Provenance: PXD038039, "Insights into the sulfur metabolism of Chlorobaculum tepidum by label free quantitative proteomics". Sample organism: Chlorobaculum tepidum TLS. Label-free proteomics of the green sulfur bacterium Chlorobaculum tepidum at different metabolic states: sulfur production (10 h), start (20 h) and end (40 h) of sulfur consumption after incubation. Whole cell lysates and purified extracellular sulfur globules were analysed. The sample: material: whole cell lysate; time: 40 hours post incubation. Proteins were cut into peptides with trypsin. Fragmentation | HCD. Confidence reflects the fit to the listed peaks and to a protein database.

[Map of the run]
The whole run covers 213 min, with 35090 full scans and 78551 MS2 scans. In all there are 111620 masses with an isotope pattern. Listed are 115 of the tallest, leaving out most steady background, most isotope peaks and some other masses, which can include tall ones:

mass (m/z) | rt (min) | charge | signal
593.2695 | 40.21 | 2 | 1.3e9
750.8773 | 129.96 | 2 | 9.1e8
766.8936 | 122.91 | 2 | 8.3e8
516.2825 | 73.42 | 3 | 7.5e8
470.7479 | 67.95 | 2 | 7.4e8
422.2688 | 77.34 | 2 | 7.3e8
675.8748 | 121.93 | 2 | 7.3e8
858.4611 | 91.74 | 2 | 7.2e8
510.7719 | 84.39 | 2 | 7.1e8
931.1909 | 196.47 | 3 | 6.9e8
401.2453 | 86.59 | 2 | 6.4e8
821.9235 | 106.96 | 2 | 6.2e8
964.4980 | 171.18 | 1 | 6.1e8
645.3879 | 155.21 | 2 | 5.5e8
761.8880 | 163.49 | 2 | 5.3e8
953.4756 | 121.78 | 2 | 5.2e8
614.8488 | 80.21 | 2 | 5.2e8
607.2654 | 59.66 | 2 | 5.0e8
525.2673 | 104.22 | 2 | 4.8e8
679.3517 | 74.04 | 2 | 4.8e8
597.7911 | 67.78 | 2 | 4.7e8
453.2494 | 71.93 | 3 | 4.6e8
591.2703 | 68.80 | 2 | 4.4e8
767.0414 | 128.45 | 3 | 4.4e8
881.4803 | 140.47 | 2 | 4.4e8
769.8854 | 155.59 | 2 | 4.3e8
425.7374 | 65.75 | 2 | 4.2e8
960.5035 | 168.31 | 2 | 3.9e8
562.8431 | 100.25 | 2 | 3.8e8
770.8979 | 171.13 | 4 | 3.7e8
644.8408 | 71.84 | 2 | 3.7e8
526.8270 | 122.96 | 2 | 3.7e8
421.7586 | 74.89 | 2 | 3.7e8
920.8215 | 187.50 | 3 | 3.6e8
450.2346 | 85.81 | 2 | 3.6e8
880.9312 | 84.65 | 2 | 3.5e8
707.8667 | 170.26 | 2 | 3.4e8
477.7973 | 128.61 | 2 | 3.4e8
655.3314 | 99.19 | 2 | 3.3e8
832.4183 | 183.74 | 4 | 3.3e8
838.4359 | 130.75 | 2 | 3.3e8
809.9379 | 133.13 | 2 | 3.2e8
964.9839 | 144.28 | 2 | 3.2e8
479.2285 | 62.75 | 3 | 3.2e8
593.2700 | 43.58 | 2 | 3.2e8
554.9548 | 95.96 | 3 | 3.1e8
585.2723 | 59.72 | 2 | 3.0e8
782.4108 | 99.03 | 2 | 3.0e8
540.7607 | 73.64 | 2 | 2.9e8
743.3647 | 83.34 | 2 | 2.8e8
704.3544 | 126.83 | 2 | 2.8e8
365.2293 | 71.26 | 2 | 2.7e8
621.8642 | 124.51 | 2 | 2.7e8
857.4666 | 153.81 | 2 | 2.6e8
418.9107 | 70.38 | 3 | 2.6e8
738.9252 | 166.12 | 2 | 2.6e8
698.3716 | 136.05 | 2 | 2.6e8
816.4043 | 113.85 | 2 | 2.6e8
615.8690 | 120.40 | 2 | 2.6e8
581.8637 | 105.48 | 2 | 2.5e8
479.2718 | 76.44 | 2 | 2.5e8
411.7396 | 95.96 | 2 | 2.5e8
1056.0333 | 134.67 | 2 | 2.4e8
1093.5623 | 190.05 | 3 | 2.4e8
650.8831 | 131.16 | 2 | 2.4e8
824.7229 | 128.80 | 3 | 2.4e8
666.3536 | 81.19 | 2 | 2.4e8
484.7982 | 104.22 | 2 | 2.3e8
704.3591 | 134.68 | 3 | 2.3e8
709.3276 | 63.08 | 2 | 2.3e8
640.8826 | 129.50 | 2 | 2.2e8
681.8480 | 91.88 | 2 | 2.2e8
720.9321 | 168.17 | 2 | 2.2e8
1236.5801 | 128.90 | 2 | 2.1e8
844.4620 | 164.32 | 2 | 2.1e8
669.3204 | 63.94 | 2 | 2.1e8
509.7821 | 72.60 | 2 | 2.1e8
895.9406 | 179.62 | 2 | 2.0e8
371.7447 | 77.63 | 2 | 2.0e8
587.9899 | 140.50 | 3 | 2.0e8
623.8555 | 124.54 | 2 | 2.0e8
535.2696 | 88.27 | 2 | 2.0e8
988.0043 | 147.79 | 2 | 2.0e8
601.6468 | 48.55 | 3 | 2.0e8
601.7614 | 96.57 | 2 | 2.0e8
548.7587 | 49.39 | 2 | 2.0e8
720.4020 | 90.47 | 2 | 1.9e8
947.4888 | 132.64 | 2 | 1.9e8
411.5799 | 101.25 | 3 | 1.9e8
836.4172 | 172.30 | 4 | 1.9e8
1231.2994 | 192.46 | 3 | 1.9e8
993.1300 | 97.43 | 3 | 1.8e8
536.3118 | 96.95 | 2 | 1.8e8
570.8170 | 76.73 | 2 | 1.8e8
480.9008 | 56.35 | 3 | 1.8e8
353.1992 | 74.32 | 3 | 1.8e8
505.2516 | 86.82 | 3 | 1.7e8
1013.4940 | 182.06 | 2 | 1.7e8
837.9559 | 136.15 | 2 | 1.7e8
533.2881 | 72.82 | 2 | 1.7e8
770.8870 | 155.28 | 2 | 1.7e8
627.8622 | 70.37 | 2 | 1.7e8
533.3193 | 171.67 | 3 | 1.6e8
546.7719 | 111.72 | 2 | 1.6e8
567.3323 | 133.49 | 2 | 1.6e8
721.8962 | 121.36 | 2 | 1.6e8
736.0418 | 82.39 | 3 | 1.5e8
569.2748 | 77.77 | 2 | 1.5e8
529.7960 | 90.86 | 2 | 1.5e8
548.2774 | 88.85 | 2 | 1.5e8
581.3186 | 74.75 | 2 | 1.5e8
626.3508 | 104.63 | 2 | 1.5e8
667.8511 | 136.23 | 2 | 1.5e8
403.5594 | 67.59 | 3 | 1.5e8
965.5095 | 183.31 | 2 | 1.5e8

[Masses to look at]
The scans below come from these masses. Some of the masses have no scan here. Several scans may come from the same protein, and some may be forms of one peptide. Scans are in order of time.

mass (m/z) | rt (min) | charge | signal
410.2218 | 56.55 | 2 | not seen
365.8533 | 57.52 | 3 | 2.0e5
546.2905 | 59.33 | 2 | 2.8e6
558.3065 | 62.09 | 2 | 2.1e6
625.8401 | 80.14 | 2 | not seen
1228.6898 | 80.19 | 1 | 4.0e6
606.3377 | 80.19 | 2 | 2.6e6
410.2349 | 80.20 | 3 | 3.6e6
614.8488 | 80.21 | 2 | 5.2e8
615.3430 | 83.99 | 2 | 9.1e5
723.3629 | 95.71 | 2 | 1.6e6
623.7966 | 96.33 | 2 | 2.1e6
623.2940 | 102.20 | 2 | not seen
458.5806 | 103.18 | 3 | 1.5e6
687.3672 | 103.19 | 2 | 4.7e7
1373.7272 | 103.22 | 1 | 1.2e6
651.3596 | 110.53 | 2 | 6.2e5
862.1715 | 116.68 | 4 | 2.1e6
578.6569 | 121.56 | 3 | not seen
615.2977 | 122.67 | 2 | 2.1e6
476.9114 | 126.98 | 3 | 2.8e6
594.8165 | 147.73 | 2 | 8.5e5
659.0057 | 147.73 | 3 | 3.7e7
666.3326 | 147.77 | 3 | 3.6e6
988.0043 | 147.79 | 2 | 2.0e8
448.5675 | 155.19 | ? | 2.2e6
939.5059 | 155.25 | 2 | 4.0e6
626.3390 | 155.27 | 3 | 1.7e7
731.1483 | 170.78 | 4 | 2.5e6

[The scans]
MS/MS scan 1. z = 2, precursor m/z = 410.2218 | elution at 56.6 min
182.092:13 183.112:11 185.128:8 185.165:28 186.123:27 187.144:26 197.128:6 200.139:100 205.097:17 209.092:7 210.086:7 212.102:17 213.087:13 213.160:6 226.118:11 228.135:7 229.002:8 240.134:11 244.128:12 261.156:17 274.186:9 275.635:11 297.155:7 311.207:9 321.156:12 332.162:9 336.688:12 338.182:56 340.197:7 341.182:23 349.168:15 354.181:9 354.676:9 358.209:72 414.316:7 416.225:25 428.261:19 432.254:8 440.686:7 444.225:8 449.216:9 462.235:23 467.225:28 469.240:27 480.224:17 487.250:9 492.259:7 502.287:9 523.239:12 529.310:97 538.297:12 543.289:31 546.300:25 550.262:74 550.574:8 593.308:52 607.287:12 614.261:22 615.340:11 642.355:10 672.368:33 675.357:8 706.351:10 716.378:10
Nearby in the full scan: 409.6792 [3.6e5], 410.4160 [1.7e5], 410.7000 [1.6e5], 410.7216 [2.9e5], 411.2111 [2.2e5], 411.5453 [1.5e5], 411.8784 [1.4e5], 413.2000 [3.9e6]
Best candidate: FGKEPNK, very high
Labelled peaks:
- 205.10: b2
- 244.13: y4 2+
- 261.16: y2
- 336.69: y6 2+
- 340.20: y3-H2O
- 341.18: y3-NH3
- 358.21: y3
- 444.23: b4-H2O
- 462.24: b4
- 469.24: y4-H2O
- 487.25: y4
- 615.34: y5
- 672.37: y6

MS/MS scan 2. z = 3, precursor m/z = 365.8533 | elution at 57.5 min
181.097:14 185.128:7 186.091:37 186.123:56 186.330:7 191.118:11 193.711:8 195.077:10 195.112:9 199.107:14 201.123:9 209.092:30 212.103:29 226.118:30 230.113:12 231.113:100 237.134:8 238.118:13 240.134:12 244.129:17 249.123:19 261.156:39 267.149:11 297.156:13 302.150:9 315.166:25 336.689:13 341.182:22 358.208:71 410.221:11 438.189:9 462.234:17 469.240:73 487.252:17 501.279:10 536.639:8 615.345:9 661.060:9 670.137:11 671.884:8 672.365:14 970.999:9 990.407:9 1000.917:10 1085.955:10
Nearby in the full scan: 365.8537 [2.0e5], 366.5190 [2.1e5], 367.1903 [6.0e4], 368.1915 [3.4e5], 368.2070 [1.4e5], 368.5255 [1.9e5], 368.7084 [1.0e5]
Compared with scan 1, this peptide measures about 276.11 Da heavier. The peaks in common include scan 1's y2, y3, y4, y4 2+, y5, y6 and y6 2+.
Best candidate: EFFGKEPNK, very high
Labelled peaks:
- 244.13: y4 2+
- 249.12: a2
- 261.16: y2
- 297.16: internal-GKE-H2O
- 315.17: internal-GKE
- 336.69: y6 2+
- 341.18: y3-NH3
- 358.21: y3
- 410.22: y7 2+
- 462.23: internal-FGKE
- 469.24: y4-H2O
- 487.25: y4
- 615.35: y5
- 672.37: y6

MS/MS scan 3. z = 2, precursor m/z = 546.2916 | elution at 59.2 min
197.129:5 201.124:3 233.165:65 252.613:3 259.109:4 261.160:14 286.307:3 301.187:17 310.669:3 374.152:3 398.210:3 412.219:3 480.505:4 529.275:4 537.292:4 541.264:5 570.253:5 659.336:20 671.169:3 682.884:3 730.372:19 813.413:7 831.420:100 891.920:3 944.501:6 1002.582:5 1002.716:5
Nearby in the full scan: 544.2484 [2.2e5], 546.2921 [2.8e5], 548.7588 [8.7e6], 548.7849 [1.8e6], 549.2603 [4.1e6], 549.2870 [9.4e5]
Best candidate: FITATQEGPK, very high
Labelled peaks:
- 233.17: a2
- 261.16: b2
- 301.19: y3
- 412.22: y4-H2O
- 541.26: y5-NH3
- 659.34: y6
- 730.37: y7
- 813.41: y8-H2O
- 831.42: y8
- 944.50: y9

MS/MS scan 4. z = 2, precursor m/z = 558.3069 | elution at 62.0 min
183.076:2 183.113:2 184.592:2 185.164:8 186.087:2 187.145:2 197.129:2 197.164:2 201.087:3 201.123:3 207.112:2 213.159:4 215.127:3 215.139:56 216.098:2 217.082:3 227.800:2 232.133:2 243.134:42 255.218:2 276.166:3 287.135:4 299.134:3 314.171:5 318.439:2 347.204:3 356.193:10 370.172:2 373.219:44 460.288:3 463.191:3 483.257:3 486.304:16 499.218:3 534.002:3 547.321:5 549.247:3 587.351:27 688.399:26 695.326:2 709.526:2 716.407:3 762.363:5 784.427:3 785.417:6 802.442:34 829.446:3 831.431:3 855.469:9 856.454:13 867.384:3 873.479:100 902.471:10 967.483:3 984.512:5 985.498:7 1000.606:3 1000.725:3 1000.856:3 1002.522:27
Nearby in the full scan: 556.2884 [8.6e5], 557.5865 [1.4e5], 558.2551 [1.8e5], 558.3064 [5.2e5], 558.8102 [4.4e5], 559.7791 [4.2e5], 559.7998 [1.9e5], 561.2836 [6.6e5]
Best candidate: IEANTTIPTR, very high
Labelled peaks:
- 183.08: internal-EA-H2O
- 186.09: internal-AN
- 201.09: internal-EA
- 215.14: a2
- 216.10: internal-NT
- 243.13: b2
- 276.17: y2
- 287.14: internal-ANT
- 314.17: b3
- 356.19: y3-NH3
- 373.22: y3
- 486.30: y4
- 587.35: y5
- 688.40: y6
- 784.43: y7-H2O
- 785.42: y7-NH3
- 802.44: y7
- 855.47: y8-H2O
- 856.45: y8-NH3
- 873.48: y8
- 984.51: y9-H2O
- 985.50: y9-NH3
- 1002.52: y9

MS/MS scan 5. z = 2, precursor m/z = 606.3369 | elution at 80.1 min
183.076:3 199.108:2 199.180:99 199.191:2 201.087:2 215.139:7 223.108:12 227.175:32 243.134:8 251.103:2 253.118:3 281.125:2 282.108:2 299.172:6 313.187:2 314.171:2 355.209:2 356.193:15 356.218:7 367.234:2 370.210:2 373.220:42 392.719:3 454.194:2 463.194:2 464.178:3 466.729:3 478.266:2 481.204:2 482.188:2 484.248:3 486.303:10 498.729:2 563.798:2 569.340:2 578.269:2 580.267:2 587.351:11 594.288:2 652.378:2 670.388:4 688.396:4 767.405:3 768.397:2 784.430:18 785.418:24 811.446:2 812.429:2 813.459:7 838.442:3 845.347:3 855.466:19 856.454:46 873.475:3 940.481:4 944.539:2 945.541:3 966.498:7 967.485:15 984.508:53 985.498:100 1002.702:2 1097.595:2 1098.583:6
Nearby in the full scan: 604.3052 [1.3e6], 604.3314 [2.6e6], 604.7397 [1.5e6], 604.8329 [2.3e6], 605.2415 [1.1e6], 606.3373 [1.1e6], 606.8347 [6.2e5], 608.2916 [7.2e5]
Against scan 4, this peptide measures about 96.06 Da heavier. Recurring here: scan 4's y3, y4, y5 and y6. Shifted by that mass: scan 4's y9 to 1098.58 (y10 here).
Best candidate: LIEAN[-17.0265]TTIPTR, moderate
Labelled peaks:
- 183.08: internal-EA-H2O
- 199.11: internal-PT
- 199.18: a2
- 201.09: internal-EA
- 215.14: internal-TI
- 227.18: b2
- 243.13: internal-IE
- 314.17: internal-IEA
- 355.21: y3-H2O
- 356.19: y3-NH3
- 356.22: b3
- 373.22: y3
- 484.25: y9-H2O 2+
- 486.30: y4
- 569.34: y5-H2O
- 587.35: y5
- 670.39: y6-H2O
- 688.40: y6
- 767.41: y7-H2O
- 785.42: y7
- 838.44: y8-H2O
- 856.45: y8
- 967.49: y9-H2O
- 985.50: y9
- 1098.58: y10

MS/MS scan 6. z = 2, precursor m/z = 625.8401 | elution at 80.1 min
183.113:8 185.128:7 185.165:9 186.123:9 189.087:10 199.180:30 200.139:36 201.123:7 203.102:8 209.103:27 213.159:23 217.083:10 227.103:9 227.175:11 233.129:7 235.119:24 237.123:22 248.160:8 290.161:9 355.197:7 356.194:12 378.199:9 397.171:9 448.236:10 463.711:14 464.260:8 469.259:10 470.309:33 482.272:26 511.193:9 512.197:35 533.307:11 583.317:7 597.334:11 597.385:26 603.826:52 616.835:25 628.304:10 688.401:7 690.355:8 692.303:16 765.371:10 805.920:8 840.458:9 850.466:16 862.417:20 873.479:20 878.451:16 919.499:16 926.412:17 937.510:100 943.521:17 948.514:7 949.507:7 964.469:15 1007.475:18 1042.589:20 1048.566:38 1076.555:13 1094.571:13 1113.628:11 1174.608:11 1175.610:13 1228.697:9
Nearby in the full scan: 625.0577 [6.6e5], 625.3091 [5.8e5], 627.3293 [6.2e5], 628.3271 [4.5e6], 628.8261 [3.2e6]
Against scan 4, this peptide measures about 135.07 Da heavier. Shared peaks include that scan's y6 and y8. Shifted by that mass: that scan's b2 to 378.20 (b3 here).
Best candidate: LIEANTTIPTR + a sodium ion in place of a proton (+21.982 Da) (site open), low; alternatively HAVGLSTDPVVR, very low
The evidence is split between these peptides.
Labelled peaks for the first candidate:
- 199.18: a2
- 227.18: b2
- 356.19: y3-NH3
- 378.20: b3
- 616.84: precursor-H2O 2+
- 688.40: y6
- 765.37: b7
- 850.47: a8
- 873.48: y8
- 878.45: b8
- 1007.48: y9-NH3
- 1048.57: a10
- 1076.56: b10

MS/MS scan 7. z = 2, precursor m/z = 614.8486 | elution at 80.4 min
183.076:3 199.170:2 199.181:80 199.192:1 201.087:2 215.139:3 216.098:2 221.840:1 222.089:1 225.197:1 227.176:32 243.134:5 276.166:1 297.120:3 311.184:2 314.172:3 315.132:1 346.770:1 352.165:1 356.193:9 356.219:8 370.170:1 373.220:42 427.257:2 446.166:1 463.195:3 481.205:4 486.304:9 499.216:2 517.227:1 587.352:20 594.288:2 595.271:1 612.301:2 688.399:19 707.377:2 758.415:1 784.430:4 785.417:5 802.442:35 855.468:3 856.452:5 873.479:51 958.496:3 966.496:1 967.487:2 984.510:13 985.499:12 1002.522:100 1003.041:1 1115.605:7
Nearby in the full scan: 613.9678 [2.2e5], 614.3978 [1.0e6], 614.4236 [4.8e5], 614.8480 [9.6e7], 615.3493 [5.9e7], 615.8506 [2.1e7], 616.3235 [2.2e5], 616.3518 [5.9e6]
Relative to scan 4, the neutral mass is about 113.08 Da heavier. The peaks in common include that scan's y2, y3, y4, y5, y6, y7, y8 and y9. Moved by the same mass: that scan's b2 to 356.22 (b3 here), b3 to 427.26 (b4 here).
Best candidate: LIEANTTIPTR, very high
Labelled peaks:
- 183.08: internal-EA-H2O
- 199.18: a2
- 201.09: internal-EA
- 215.14: internal-TI
- 216.10: internal-NT
- 227.18: b2
- 243.13: internal-IE
- 276.17: y2
- 297.12: internal-EAN-H2O
- 314.17: internal-IEA
- 315.13: internal-EAN
- 356.19: y3-NH3
- 356.22: b3
- 373.22: y3
- 427.26: b4
- 486.30: y4
- 587.35: y5
- 688.40: y6
- 784.43: y7-H2O
- 785.42: y7-NH3
- 802.44: y7
- 855.47: y8-H2O
- 856.45: y8-NH3
- 873.48: y8
- 984.51: y9-H2O
- 985.50: y9-NH3
- 1002.52: y9
- 1115.61: y10

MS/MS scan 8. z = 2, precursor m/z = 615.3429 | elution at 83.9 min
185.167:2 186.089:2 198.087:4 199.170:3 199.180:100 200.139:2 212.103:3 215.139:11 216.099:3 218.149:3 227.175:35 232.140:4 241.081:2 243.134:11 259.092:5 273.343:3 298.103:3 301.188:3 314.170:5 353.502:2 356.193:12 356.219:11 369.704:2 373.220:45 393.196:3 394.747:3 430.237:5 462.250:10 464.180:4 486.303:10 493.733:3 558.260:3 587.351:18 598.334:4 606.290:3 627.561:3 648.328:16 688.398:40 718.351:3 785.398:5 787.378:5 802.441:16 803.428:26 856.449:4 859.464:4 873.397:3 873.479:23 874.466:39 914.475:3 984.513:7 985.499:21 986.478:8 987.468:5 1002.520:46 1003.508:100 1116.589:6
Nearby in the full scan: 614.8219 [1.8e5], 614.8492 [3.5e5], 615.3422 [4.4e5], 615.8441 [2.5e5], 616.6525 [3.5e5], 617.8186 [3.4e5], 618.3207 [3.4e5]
Against scan 7, the neutral mass is about 0.99 Da heavier. Recurring here: that scan's b2, b3, y3, y4, y5 and y6. Shifted by that mass: scan 7's y7 to 803.43, y8 to 874.47, y9 to 1003.51, y10 to 1116.59.
Best candidate: LIEAN[+0.9840]TTIPTR, very high
Labelled peaks:
- 199.18: a2
- 215.14: internal-TI
- 227.18: b2
- 243.13: internal-IE
- 314.17: internal-IEA
- 356.19: y3-NH3
- 356.22: b3
- 373.22: y3
- 486.30: y4
- 587.35: y5
- 688.40: y6
- 803.43: y7
- 856.45: y8-H2O
- 874.47: y8
- 985.50: y9-H2O
- 986.48: y9-NH3
- 1003.51: y9
- 1116.59: y10

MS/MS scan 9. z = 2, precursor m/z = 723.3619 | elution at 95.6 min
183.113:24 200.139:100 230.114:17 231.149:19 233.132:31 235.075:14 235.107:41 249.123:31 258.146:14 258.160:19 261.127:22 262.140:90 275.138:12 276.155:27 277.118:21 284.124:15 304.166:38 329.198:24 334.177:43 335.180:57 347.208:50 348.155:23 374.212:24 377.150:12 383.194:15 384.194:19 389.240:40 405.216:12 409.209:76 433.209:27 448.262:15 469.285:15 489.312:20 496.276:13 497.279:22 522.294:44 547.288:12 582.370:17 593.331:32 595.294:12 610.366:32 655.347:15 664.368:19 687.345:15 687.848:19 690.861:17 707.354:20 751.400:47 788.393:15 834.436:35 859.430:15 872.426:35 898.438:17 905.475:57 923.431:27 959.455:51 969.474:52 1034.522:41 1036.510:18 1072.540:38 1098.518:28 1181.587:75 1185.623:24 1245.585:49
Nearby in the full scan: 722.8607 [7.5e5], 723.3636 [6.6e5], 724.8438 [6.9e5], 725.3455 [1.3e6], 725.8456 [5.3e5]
Best candidate: AKFEAM[+15.9949]SAALFDK at M+1, very high
Labelled peaks:
- 183.11: b2-NH3
- 200.14: b2
- 230.11: internal-SAA
- 262.14: y2
- 329.20: b3-H2O
- 347.21: b3
- 348.16: internal-FEA
- 377.15: internal-AM[+15.9949]SA
- 405.22: internal-KFE
- 409.21: y3
- 522.29: y4
- 547.29: b5
- 593.33: y5
- 655.35: y12-CH4SO 2+
- 664.37: y6
- 687.35: y12 2+
- 687.85: y12 2+ isotope
- 690.86: precursor-CH4SO 2+
- 751.40: y7
- 788.39: b8-CH4SO
- 834.44: y8-CH4SO
- 859.43: b9-CH4SO
- 898.44: y8
- 905.48: y9-CH4SO
- 923.43: b9
- 969.47: y9
- 1034.52: y10-CH4SO
- 1036.51: b10
- 1098.52: y10
- 1181.59: y11-CH4SO
- 1245.59: y11

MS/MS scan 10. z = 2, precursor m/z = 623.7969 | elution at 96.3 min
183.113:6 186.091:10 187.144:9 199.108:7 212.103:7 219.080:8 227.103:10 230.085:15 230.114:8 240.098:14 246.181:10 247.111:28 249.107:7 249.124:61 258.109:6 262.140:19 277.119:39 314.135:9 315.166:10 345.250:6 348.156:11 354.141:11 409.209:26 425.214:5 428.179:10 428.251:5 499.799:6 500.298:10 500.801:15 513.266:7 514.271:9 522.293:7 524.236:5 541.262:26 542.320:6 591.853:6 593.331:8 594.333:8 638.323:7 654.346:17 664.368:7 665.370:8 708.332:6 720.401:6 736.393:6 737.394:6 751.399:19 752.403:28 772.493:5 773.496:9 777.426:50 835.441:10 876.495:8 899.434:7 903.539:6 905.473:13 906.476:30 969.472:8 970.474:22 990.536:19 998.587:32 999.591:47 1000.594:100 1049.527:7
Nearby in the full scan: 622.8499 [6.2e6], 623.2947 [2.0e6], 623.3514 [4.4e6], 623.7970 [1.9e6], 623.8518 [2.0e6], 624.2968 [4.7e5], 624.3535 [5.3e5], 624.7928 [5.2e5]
Best candidate: FEAM[+15.9949]SAALFDK at M+1, very high
Labelled peaks:
- 212.10: internal-SAA-H2O
- 230.11: internal-SAA
- 249.12: a2
- 262.14: y2
- 277.12: b2
- 348.16: b3
- 409.21: y3
- 522.29: y4
- 593.33: y5
- 594.33: y5 isotope
- 664.37: y6
- 665.37: y6 isotope
- 751.40: y7
- 752.40: y7 isotope
- 905.47: y9-CH4SO
- 906.48: y9-CH4SO isotope
- 969.47: y9
- 970.47: y9 isotope

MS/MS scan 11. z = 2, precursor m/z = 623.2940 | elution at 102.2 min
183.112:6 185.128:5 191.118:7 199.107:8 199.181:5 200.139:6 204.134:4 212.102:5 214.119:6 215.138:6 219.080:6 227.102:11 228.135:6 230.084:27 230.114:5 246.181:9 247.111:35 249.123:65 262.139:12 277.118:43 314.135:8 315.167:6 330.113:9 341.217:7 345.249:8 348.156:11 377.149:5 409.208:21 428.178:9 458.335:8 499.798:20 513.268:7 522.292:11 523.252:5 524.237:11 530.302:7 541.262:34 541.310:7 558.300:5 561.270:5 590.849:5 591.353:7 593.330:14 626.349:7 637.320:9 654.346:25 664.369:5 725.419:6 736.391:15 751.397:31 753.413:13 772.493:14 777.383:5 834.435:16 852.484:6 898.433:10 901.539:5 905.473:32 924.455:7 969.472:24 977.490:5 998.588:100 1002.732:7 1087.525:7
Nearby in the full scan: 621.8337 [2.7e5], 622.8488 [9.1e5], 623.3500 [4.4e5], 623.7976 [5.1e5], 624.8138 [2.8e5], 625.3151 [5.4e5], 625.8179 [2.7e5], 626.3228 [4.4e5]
Best candidate: FEAM[+15.9949]SAALFDK, very high
Labelled peaks:
- 212.10: internal-SAA-H2O
- 230.11: internal-SAA
- 249.12: a2
- 262.14: y2
- 277.12: b2
- 348.16: b3
- 377.15: internal-AM[+15.9949]SA
- 409.21: y3
- 522.29: y4
- 593.33: y5
- 664.37: y6
- 751.40: y7
- 834.44: y8-CH4SO
- 898.43: y8
- 905.47: y9-CH4SO
- 969.47: y9

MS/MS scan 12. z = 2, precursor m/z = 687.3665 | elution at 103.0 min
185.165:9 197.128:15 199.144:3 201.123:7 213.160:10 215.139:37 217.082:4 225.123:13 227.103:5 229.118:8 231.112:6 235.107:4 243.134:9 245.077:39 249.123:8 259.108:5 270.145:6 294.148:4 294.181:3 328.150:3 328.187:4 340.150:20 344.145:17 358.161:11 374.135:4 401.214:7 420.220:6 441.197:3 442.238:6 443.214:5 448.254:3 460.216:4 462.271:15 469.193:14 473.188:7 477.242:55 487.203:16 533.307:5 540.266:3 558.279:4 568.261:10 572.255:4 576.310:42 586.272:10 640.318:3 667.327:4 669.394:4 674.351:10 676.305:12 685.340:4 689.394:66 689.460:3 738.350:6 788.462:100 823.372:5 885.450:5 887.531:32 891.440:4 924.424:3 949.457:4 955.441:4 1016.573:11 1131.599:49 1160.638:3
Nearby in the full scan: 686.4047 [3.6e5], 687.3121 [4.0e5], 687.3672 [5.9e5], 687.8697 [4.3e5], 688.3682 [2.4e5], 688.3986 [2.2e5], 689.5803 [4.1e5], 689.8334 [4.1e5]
Best candidate: EIDEVVLVGGSTR, very high
Labelled peaks:
- 185.17: internal-VL-CO
- 199.14: internal-VV
- 201.12: internal-ID-CO
- 213.16: internal-VL
- 215.14: a2
- 217.08: internal-DE-CO
- 225.12: b2-H2O
- 229.12: internal-ID
- 243.13: b2
- 245.08: internal-DE
- 328.19: internal-EVV
- 340.15: b3-H2O
- 344.15: internal-DEV
- 358.16: b3
- 420.22: y4
- 443.21: internal-DEVV
- 460.22: y5-NH3
- 469.19: b4-H2O
- 477.24: y5
- 487.20: b4
- 558.28: a5
- 568.26: b5-H2O
- 576.31: y6
- 586.27: b5
- 667.33: b6-H2O
- 685.34: b6
- 689.39: y7
- 788.46: y8
- 887.53: y9
- 1016.57: y10
- 1131.60: y11

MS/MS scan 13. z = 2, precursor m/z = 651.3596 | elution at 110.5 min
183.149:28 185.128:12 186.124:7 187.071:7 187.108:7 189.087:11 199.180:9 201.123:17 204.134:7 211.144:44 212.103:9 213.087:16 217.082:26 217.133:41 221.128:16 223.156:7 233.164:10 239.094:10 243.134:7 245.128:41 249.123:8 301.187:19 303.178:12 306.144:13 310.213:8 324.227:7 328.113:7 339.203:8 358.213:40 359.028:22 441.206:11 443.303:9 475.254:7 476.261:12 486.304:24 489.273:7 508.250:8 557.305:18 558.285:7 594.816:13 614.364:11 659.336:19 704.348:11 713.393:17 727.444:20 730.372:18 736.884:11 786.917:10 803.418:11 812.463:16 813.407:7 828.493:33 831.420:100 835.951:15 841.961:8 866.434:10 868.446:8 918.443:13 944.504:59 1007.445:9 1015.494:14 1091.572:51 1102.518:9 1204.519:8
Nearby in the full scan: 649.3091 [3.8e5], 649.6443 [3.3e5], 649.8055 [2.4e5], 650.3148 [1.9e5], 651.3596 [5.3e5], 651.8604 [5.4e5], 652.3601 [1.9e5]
Against scan 3, the neutral mass is about 210.14 Da heavier. The peaks in common include scan 3's y3, y6, y7, y8 and y9.
Best candidate: LPFITATQEGPK, very high
Labelled peaks:
- 183.15: a2
- 211.14: b2
- 301.19: y3
- 358.21: b3
- 558.29: y5
- 594.82: y11 2+
- 659.34: y6
- 730.37: y7
- 813.41: y8-H2O
- 831.42: y8
- 944.50: y9
- 1091.57: y10

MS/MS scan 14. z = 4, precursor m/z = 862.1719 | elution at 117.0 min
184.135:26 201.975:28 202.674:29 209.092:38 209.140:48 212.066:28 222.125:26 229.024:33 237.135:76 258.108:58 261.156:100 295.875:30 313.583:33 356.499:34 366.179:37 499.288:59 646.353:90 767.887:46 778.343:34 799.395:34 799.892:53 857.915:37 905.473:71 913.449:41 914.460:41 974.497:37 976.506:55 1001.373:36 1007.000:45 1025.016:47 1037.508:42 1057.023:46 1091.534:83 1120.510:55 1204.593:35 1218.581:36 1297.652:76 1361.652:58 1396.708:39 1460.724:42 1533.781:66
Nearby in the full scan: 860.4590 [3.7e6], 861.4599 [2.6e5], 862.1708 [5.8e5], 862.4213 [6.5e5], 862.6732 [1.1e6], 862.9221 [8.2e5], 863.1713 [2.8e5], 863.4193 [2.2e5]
Best candidate: KQEIFSTAADNQTSVEVHVLQGERPM[+15.9949]ASDNK, high
Labelled peaks:
- 209.14: internal-VH-CO
- 237.14: internal-VH
- 258.11: internal-QE
- 261.16: y2
- 366.18: internal-EVH
- 499.29: b4
- 646.35: b5
- 778.34: y7
- 799.40: y14 2+
- 799.89: y14 2+ isotope
- 857.92: precursor-NH3 4+
- 905.47: b8
- 913.45: y16 2+
- 976.51: b9
- 1057.02: y19 2+
- 1091.53: b10
- 1120.51: y10
- 1297.65: y12-CH4SO
- 1361.65: y12
- 1460.72: y13
- 1533.78: y14-CH4SO

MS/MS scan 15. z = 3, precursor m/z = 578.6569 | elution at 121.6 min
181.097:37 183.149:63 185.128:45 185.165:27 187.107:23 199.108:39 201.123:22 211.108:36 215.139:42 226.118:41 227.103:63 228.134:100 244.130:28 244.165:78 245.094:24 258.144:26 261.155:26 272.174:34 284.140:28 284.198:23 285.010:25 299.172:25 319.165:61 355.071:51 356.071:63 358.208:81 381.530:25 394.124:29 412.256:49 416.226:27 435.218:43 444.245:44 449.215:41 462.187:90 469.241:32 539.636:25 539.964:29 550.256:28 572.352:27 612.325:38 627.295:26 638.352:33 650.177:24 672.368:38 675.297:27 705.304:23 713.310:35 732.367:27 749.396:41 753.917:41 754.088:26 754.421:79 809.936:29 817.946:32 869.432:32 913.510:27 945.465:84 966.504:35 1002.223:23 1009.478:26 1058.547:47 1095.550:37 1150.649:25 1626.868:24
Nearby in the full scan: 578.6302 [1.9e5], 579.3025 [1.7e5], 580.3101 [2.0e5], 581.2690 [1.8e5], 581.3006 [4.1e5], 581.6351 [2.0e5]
Compared with scan 2, this peptide measures about 638.41 Da heavier. The peaks in common include scan 2's y2, y3, y4 2+ and y6.
Best candidate: VQALVKEFFGKEPNK, very high
Labelled peaks:
- 211.11: b2-NH3
- 228.13: b2
- 244.13: y4 2+
- 261.16: y2
- 284.20: internal-ALV
- 299.17: b3
- 358.21: y3
- 412.26: b4
- 469.24: y4-H2O
- 612.33: y10 2+
- 672.37: y6
- 753.92: y13 2+
- 817.95: y14 2+
- 966.50: y8
- 1095.55: y9

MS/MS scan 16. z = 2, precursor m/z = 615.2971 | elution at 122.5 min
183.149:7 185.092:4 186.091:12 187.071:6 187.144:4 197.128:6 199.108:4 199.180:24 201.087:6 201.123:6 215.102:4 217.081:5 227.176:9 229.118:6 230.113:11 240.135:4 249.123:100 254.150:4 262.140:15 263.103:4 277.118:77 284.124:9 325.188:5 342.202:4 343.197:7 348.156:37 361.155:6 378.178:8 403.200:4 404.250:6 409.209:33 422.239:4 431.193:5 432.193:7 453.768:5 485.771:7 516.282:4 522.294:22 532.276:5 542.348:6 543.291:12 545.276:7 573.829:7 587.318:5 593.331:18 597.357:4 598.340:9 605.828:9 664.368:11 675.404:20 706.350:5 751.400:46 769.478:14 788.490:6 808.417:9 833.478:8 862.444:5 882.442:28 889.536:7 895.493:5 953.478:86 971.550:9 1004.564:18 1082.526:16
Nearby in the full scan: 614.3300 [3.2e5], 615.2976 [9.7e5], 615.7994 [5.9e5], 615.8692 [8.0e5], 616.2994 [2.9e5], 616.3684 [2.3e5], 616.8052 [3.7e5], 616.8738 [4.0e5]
Compared with scan 11, the neutral mass is about 15.99 Da lighter. The peaks in common include that scan's b2, b3, y2, y3, y4, y5, y6 and y7. Shifted by that mass: scan 11's y8 to 882.44, y9 to 953.48.
Best candidate: FEAMSAALFDK, very high
Labelled peaks:
- 201.09: internal-EA
- 230.11: internal-SAA
- 249.12: a2
- 262.14: y2
- 263.10: internal-FD
- 277.12: b2
- 343.20: internal-SAAL
- 348.16: b3
- 361.16: internal-AMSA
- 409.21: y3
- 522.29: y4
- 593.33: y5
- 664.37: y6
- 751.40: y7
- 882.44: y8
- 953.48: y9
- 1082.53: y10
Further peaks fit a co-eluting peptide: LLDTIGITGVTK (2+), giving b2 227.18, b3 342.20, y4 404.25, y7 675.40, y8 788.49, y9 889.54, y10 1004.56

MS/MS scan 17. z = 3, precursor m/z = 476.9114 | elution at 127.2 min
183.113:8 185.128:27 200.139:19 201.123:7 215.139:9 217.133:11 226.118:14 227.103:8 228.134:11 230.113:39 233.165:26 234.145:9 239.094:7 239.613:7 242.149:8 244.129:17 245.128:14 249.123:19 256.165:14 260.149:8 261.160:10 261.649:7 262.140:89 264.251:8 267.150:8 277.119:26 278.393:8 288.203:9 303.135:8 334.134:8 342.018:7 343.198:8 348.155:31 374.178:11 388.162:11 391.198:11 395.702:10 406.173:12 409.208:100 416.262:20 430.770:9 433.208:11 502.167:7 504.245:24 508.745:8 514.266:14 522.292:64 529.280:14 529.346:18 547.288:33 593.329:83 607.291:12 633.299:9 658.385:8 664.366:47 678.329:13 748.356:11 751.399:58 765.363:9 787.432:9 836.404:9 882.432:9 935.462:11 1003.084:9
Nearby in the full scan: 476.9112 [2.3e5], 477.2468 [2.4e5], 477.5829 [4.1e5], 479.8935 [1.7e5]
Against scan 16, the neutral mass is about 199.13 Da heavier. The peaks in common include that scan's y2, y3, y4, y5, y6, y7 and y8. Moved by the same mass: scan 16's b3 to 547.29 (b5 here).
Best candidate: AKFEAMSAALFDK, very high
Labelled peaks:
- 183.11: b2-NH3
- 185.13: internal-AL
- 200.14: b2
- 230.11: b4-NH3 2+
- 233.17: internal-LF-CO
- 244.13: y2-H2O
- 249.12: internal-FE-CO
- 256.17: internal-AAL
- 261.16: internal-LF
- 261.65: y4 2+
- 262.14: y2
- 277.12: internal-FE
- 343.20: internal-SAAL
- 348.16: internal-FEA
- 374.18: b7-H2O 2+
- 391.20: y3-H2O
- 409.21: y3
- 433.21: y8-NH3 2+
- 522.29: y4
- 529.28: b5-H2O
- 547.29: b5
- 593.33: y5
- 633.30: b12-NH3 2+
- 664.37: y6
- 678.33: b6
- 751.40: y7
- 765.36: b7
- 836.40: b8
- 882.43: y8
- 935.46: y9-H2O

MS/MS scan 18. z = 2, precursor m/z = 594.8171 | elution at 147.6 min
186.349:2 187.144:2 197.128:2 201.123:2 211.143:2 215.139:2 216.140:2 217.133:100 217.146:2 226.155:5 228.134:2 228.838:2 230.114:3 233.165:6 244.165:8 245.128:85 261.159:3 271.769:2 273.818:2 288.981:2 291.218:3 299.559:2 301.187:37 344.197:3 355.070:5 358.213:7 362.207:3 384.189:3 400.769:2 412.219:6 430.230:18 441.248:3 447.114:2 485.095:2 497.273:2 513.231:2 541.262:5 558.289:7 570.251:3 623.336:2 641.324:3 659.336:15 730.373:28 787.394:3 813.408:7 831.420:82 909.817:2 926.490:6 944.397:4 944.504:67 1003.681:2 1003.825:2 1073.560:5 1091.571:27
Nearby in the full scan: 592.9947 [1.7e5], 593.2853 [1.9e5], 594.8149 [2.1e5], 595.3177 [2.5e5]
Against scan 3, the neutral mass is about 97.05 Da heavier. Recurring here: scan 3's y3, y6, y7, y8 and y9. Moved by the same mass: that scan's b2 to 358.21 (b3 here).
Best candidate: PFITATQEGPK, very high
Labelled peaks:
- 187.14: internal-IT-CO
- 197.13: internal-IT-H2O
- 215.14: internal-IT
- 217.13: a2
- 226.16: y2-H2O
- 230.11: internal-TQ
- 233.17: internal-FI-CO
- 244.17: y2
- 245.13: b2
- 261.16: internal-FI
- 301.19: y3
- 344.20: internal-FIT-H2O
- 358.21: b3
- 362.21: internal-FIT
- 412.22: y4-H2O
- 430.23: y4
- 441.25: b4-H2O
- 541.26: y5-NH3
- 558.29: y5
- 641.32: y6-H2O
- 659.34: y6
- 730.37: y7
- 813.41: y8-H2O
- 831.42: y8
- 926.49: y9-H2O
- 944.50: y9
- 1073.56: y10-H2O
- 1091.57: y10

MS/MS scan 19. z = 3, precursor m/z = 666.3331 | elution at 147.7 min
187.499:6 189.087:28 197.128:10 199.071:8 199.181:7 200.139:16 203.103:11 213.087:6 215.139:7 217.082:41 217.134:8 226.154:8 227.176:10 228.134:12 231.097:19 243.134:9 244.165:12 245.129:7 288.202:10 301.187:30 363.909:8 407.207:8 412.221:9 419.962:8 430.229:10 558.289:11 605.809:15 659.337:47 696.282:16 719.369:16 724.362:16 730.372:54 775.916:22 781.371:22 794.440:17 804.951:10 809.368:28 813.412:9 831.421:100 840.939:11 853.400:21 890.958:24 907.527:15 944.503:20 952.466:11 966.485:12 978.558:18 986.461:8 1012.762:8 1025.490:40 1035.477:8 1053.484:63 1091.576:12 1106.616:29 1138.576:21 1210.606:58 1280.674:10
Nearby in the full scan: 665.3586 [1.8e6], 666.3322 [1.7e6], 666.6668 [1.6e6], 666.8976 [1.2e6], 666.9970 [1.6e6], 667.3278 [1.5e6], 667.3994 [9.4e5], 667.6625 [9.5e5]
Best candidate: none found

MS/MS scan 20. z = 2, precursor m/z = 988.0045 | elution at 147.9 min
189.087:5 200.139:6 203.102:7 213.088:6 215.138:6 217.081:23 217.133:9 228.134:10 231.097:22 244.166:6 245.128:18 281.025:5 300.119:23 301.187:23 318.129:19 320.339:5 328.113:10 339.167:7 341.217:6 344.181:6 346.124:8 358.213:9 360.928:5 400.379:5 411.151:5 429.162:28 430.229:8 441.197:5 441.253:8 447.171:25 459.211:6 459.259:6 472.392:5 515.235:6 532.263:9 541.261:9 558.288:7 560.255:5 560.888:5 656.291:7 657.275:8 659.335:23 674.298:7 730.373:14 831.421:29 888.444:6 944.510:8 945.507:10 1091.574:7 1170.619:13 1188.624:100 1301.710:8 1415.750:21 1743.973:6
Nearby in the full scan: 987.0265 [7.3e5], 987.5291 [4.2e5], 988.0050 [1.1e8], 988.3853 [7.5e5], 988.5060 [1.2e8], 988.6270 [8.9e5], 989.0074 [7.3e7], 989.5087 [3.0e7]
Against scan 13, this peptide measures about 673.29 Da heavier. Shared peaks include that scan's y3, y5, y6, y7, y8, y9 and y10.
Best candidate: TDTEINLPFITATQEGPK, very high
Labelled peaks:
- 189.09: a2
- 200.14: internal-IN-CO
- 203.10: internal-TE-CO
- 213.09: internal-TE-H2O
- 215.14: internal-IT
- 217.08: b2
- 217.13: internal-PF-CO
- 228.13: internal-IN
- 231.10: internal-TE
- 244.17: y2
- 245.13: internal-PF
- 300.12: b3-H2O
- 301.19: y3
- 318.13: b3
- 328.11: internal-DTE-H2O
- 341.22: internal-INL
- 344.18: internal-TEI
- 346.12: internal-DTE
- 358.21: internal-LPF
- 429.16: b4-H2O
- 430.23: y4
- 447.17: b4
- 459.21: internal-DTEI
- 459.26: internal-PFIT
- 532.26: a5
- 541.26: y5-NH3
- 558.29: y5
- 560.26: b5
- 656.29: b6-H2O
- 657.28: b6-NH3
- 659.34: y6
- 674.30: b6
- 730.37: y7
- 831.42: y8
- 944.51: y9
- 945.51: y9 isotope
- 1091.57: y10
- 1170.62: y11-H2O
- 1188.62: y11
- 1301.71: y12
- 1415.75: y13

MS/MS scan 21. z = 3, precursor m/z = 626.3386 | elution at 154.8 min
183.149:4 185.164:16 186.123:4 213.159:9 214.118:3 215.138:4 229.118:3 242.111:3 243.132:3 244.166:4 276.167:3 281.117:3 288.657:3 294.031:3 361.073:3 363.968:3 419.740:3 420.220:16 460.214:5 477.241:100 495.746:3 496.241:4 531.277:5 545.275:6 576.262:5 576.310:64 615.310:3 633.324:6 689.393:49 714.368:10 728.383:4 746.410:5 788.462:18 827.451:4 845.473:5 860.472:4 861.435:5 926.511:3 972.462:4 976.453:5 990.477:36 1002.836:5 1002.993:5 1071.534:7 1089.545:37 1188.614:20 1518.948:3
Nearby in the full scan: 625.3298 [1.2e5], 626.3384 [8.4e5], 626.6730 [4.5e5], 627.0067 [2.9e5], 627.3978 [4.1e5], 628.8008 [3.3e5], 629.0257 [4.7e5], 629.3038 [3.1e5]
Compared with scan 12, the neutral mass is about 503.28 Da heavier. The peaks in common include that scan's y4, y5, y6, y7 and y8. Shifted by that mass: scan 12's b2 to 746.41 (b6 here), b3 to 861.44 (b7 here), b4 to 990.48 (b8 here), b5 to 1089.55 (b9 here), b6 to 1188.61 (b10 here).
Best candidate: FDIKEIDEVVLVGGSTR, very high
Labelled peaks:
- 185.16: internal-VL-CO
- 213.16: internal-VL
- 214.12: internal-VGG
- 215.14: internal-EI-CO
- 229.12: internal-DI
- 243.13: internal-EI
- 276.17: y2
- 288.66: y6 2+
- 420.22: y4
- 460.21: y5-NH3
- 477.24: y5
- 495.75: b8 2+
- 545.28: b9 2+
- 576.31: y6
- 615.31: b5-H2O
- 633.32: b5
- 689.39: y7
- 746.41: b6
- 788.46: y8
- 861.44: b7
- 972.46: b8-H2O
- 990.48: b8
- 1071.53: b9-H2O
- 1089.55: b9
- 1188.61: b10

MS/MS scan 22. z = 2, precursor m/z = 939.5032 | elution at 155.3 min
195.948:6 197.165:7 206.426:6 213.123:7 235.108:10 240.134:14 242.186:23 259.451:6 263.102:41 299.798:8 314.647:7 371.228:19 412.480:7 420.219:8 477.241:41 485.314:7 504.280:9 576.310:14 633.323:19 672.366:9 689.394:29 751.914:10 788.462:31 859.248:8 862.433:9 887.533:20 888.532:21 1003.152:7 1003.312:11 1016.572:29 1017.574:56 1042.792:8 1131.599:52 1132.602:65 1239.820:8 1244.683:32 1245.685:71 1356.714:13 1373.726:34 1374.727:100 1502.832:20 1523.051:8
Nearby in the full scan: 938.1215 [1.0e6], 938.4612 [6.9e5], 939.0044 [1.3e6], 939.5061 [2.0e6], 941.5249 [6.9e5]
Best candidate: FDIKEIDEVVLVGGSTR at M+1, very high
Labelled peaks:
- 235.11: a2
- 242.19: internal-IK
- 263.10: b2
- 371.23: internal-IKE
- 420.22: y4
- 477.24: y5
- 504.28: b4
- 576.31: y6
- 633.32: b5
- 672.37: y7-NH3
- 689.39: y7
- 788.46: y8
- 887.53: y9
- 888.53: y9 isotope
- 1016.57: y10
- 1017.57: y10 isotope
- 1131.60: y11
- 1132.60: y11 isotope
- 1244.68: y12
- 1245.69: y12 isotope
- 1373.73: y13
- 1374.73: y13 isotope

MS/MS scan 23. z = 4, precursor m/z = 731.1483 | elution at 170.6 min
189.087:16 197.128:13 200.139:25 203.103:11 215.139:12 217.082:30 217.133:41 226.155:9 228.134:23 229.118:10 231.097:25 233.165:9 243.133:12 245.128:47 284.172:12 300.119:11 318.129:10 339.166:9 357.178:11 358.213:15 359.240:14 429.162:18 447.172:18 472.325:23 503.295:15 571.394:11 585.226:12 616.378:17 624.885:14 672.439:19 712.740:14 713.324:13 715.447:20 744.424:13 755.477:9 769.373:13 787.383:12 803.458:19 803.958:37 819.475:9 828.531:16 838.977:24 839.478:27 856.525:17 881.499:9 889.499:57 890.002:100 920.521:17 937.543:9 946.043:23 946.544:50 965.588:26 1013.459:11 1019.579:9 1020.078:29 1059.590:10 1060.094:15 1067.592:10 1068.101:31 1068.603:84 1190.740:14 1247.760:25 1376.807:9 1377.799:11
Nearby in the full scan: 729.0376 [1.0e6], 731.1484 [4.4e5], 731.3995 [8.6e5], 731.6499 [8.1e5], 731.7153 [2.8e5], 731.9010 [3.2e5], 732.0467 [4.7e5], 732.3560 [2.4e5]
Against scan 20, this peptide measures about 946.57 Da heavier. The peaks in common include scan 20's b2, b3 and b4. Moved by the same mass: that scan's y2 to 1190.74 (y10 here), y3 to 1247.76 (y11 here), y4 to 1376.81 (y12 here).
Best candidate: TDTEINLPFITATQEGPKHLVINLTR, very high
Labelled peaks:
- 189.09: a2
- 217.08: b2
- 300.12: b3-H2O
- 318.13: b3
- 339.17: internal-EIN-H2O
- 357.18: internal-EIN
- 358.21: internal-LPF
- 429.16: b4-H2O
- 447.17: b4
- 503.30: y4
- 616.38: y5
- 715.45: y6
- 744.42: y13-NH3 2+
- 769.37: b7-H2O
- 787.38: b7
- 803.46: y14 2+
- 828.53: y7
- 838.98: y15 2+
- 839.48: y15 2+ isotope
- 889.50: y16 2+
- 890.00: y16 2+ isotope
- 946.04: y17 2+
- 946.54: y17 2+ isotope
- 965.59: y8
- 1019.58: y18 2+
- 1059.59: y19-NH3 2+
- 1060.09: y19-NH3 2+ isotope
- 1068.10: y19 2+
- 1190.74: y10
- 1247.76: y11
- 1376.81: y12
- 1377.80: y12 isotope
Further peaks fit a co-eluting peptide: LGAENPADTSGLFTM[+15.9949]TVLALR (3+), giving y3 359.24, y4 472.33, y5 571.39, y6 672.44, y7 819.48, y8 920.52, b11 1013.46, y9 1067.59

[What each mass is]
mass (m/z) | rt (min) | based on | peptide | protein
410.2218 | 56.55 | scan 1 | FGKEPNK | dnaK
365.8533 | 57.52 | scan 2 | EFFGKEPNK | dnaK
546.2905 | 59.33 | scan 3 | FITATQEGPK | dnaK
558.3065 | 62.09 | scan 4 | IEANTTIPTR | dnaK
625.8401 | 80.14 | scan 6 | LIEANTTIPTR and a sodium ion in place of a proton (+21.982 Da), position not fixed by the fragments (uncertain) | dnaK, if the peptide is right
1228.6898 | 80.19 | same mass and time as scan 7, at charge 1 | LIEANTTIPTR | dnaK
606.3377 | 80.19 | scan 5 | LIEAN[-17.0265]TTIPTR (uncertain) | dnaK, if the peptide is right
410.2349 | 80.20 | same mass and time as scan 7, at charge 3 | LIEANTTIPTR | dnaK
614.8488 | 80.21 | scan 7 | LIEANTTIPTR | dnaK
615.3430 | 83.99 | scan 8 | LIEAN[+0.9840]TTIPTR | dnaK
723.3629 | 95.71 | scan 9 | AKFEAM[+15.9949]SAALFDK at M+1 | dnaK
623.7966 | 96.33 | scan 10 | FEAM[+15.9949]SAALFDK at M+1 | dnaK
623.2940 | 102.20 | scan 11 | FEAM[+15.9949]SAALFDK | dnaK
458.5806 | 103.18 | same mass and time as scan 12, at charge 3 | EIDEVVLVGGSTR | dnaK
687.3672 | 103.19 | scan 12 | EIDEVVLVGGSTR | dnaK
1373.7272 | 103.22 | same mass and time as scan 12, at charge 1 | EIDEVVLVGGSTR | dnaK
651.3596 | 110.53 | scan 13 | LPFITATQEGPK | dnaK
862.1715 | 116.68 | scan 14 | KQEIFSTAADNQTSVEVHVLQGERPM[+15.9949]ASDNK | dnaK
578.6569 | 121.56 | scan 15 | VQALVKEFFGKEPNK | dnaK
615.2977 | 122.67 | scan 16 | FEAMSAALFDK | dnaK
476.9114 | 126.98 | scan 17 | AKFEAMSAALFDK | dnaK
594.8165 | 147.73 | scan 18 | PFITATQEGPK | dnaK
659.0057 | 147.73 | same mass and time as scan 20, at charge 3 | TDTEINLPFITATQEGPK | dnaK
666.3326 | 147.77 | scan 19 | unlabelled | -
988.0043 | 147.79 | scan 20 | TDTEINLPFITATQEGPK | dnaK
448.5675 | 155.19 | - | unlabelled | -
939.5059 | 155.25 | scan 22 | FDIKEIDEVVLVGGSTR at M+1 | dnaK
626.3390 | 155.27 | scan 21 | FDIKEIDEVVLVGGSTR | dnaK
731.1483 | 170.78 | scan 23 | TDTEINLPFITATQEGPKHLVINLTR | dnaK

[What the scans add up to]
- Scans 1, 2, 3, 4, 7, 8, 9, 10, 11, 12, 13, 14, 15, 16, 17, 18, 20, 21, 22 and 23: 15 peptides of Chaperone protein DnaK (dnaK, Q8KEP3). These scans cover residues 270-308, 322-338, 342-356 and 404-445 of its 633 residues. Scans 5 and 6 may belong here too.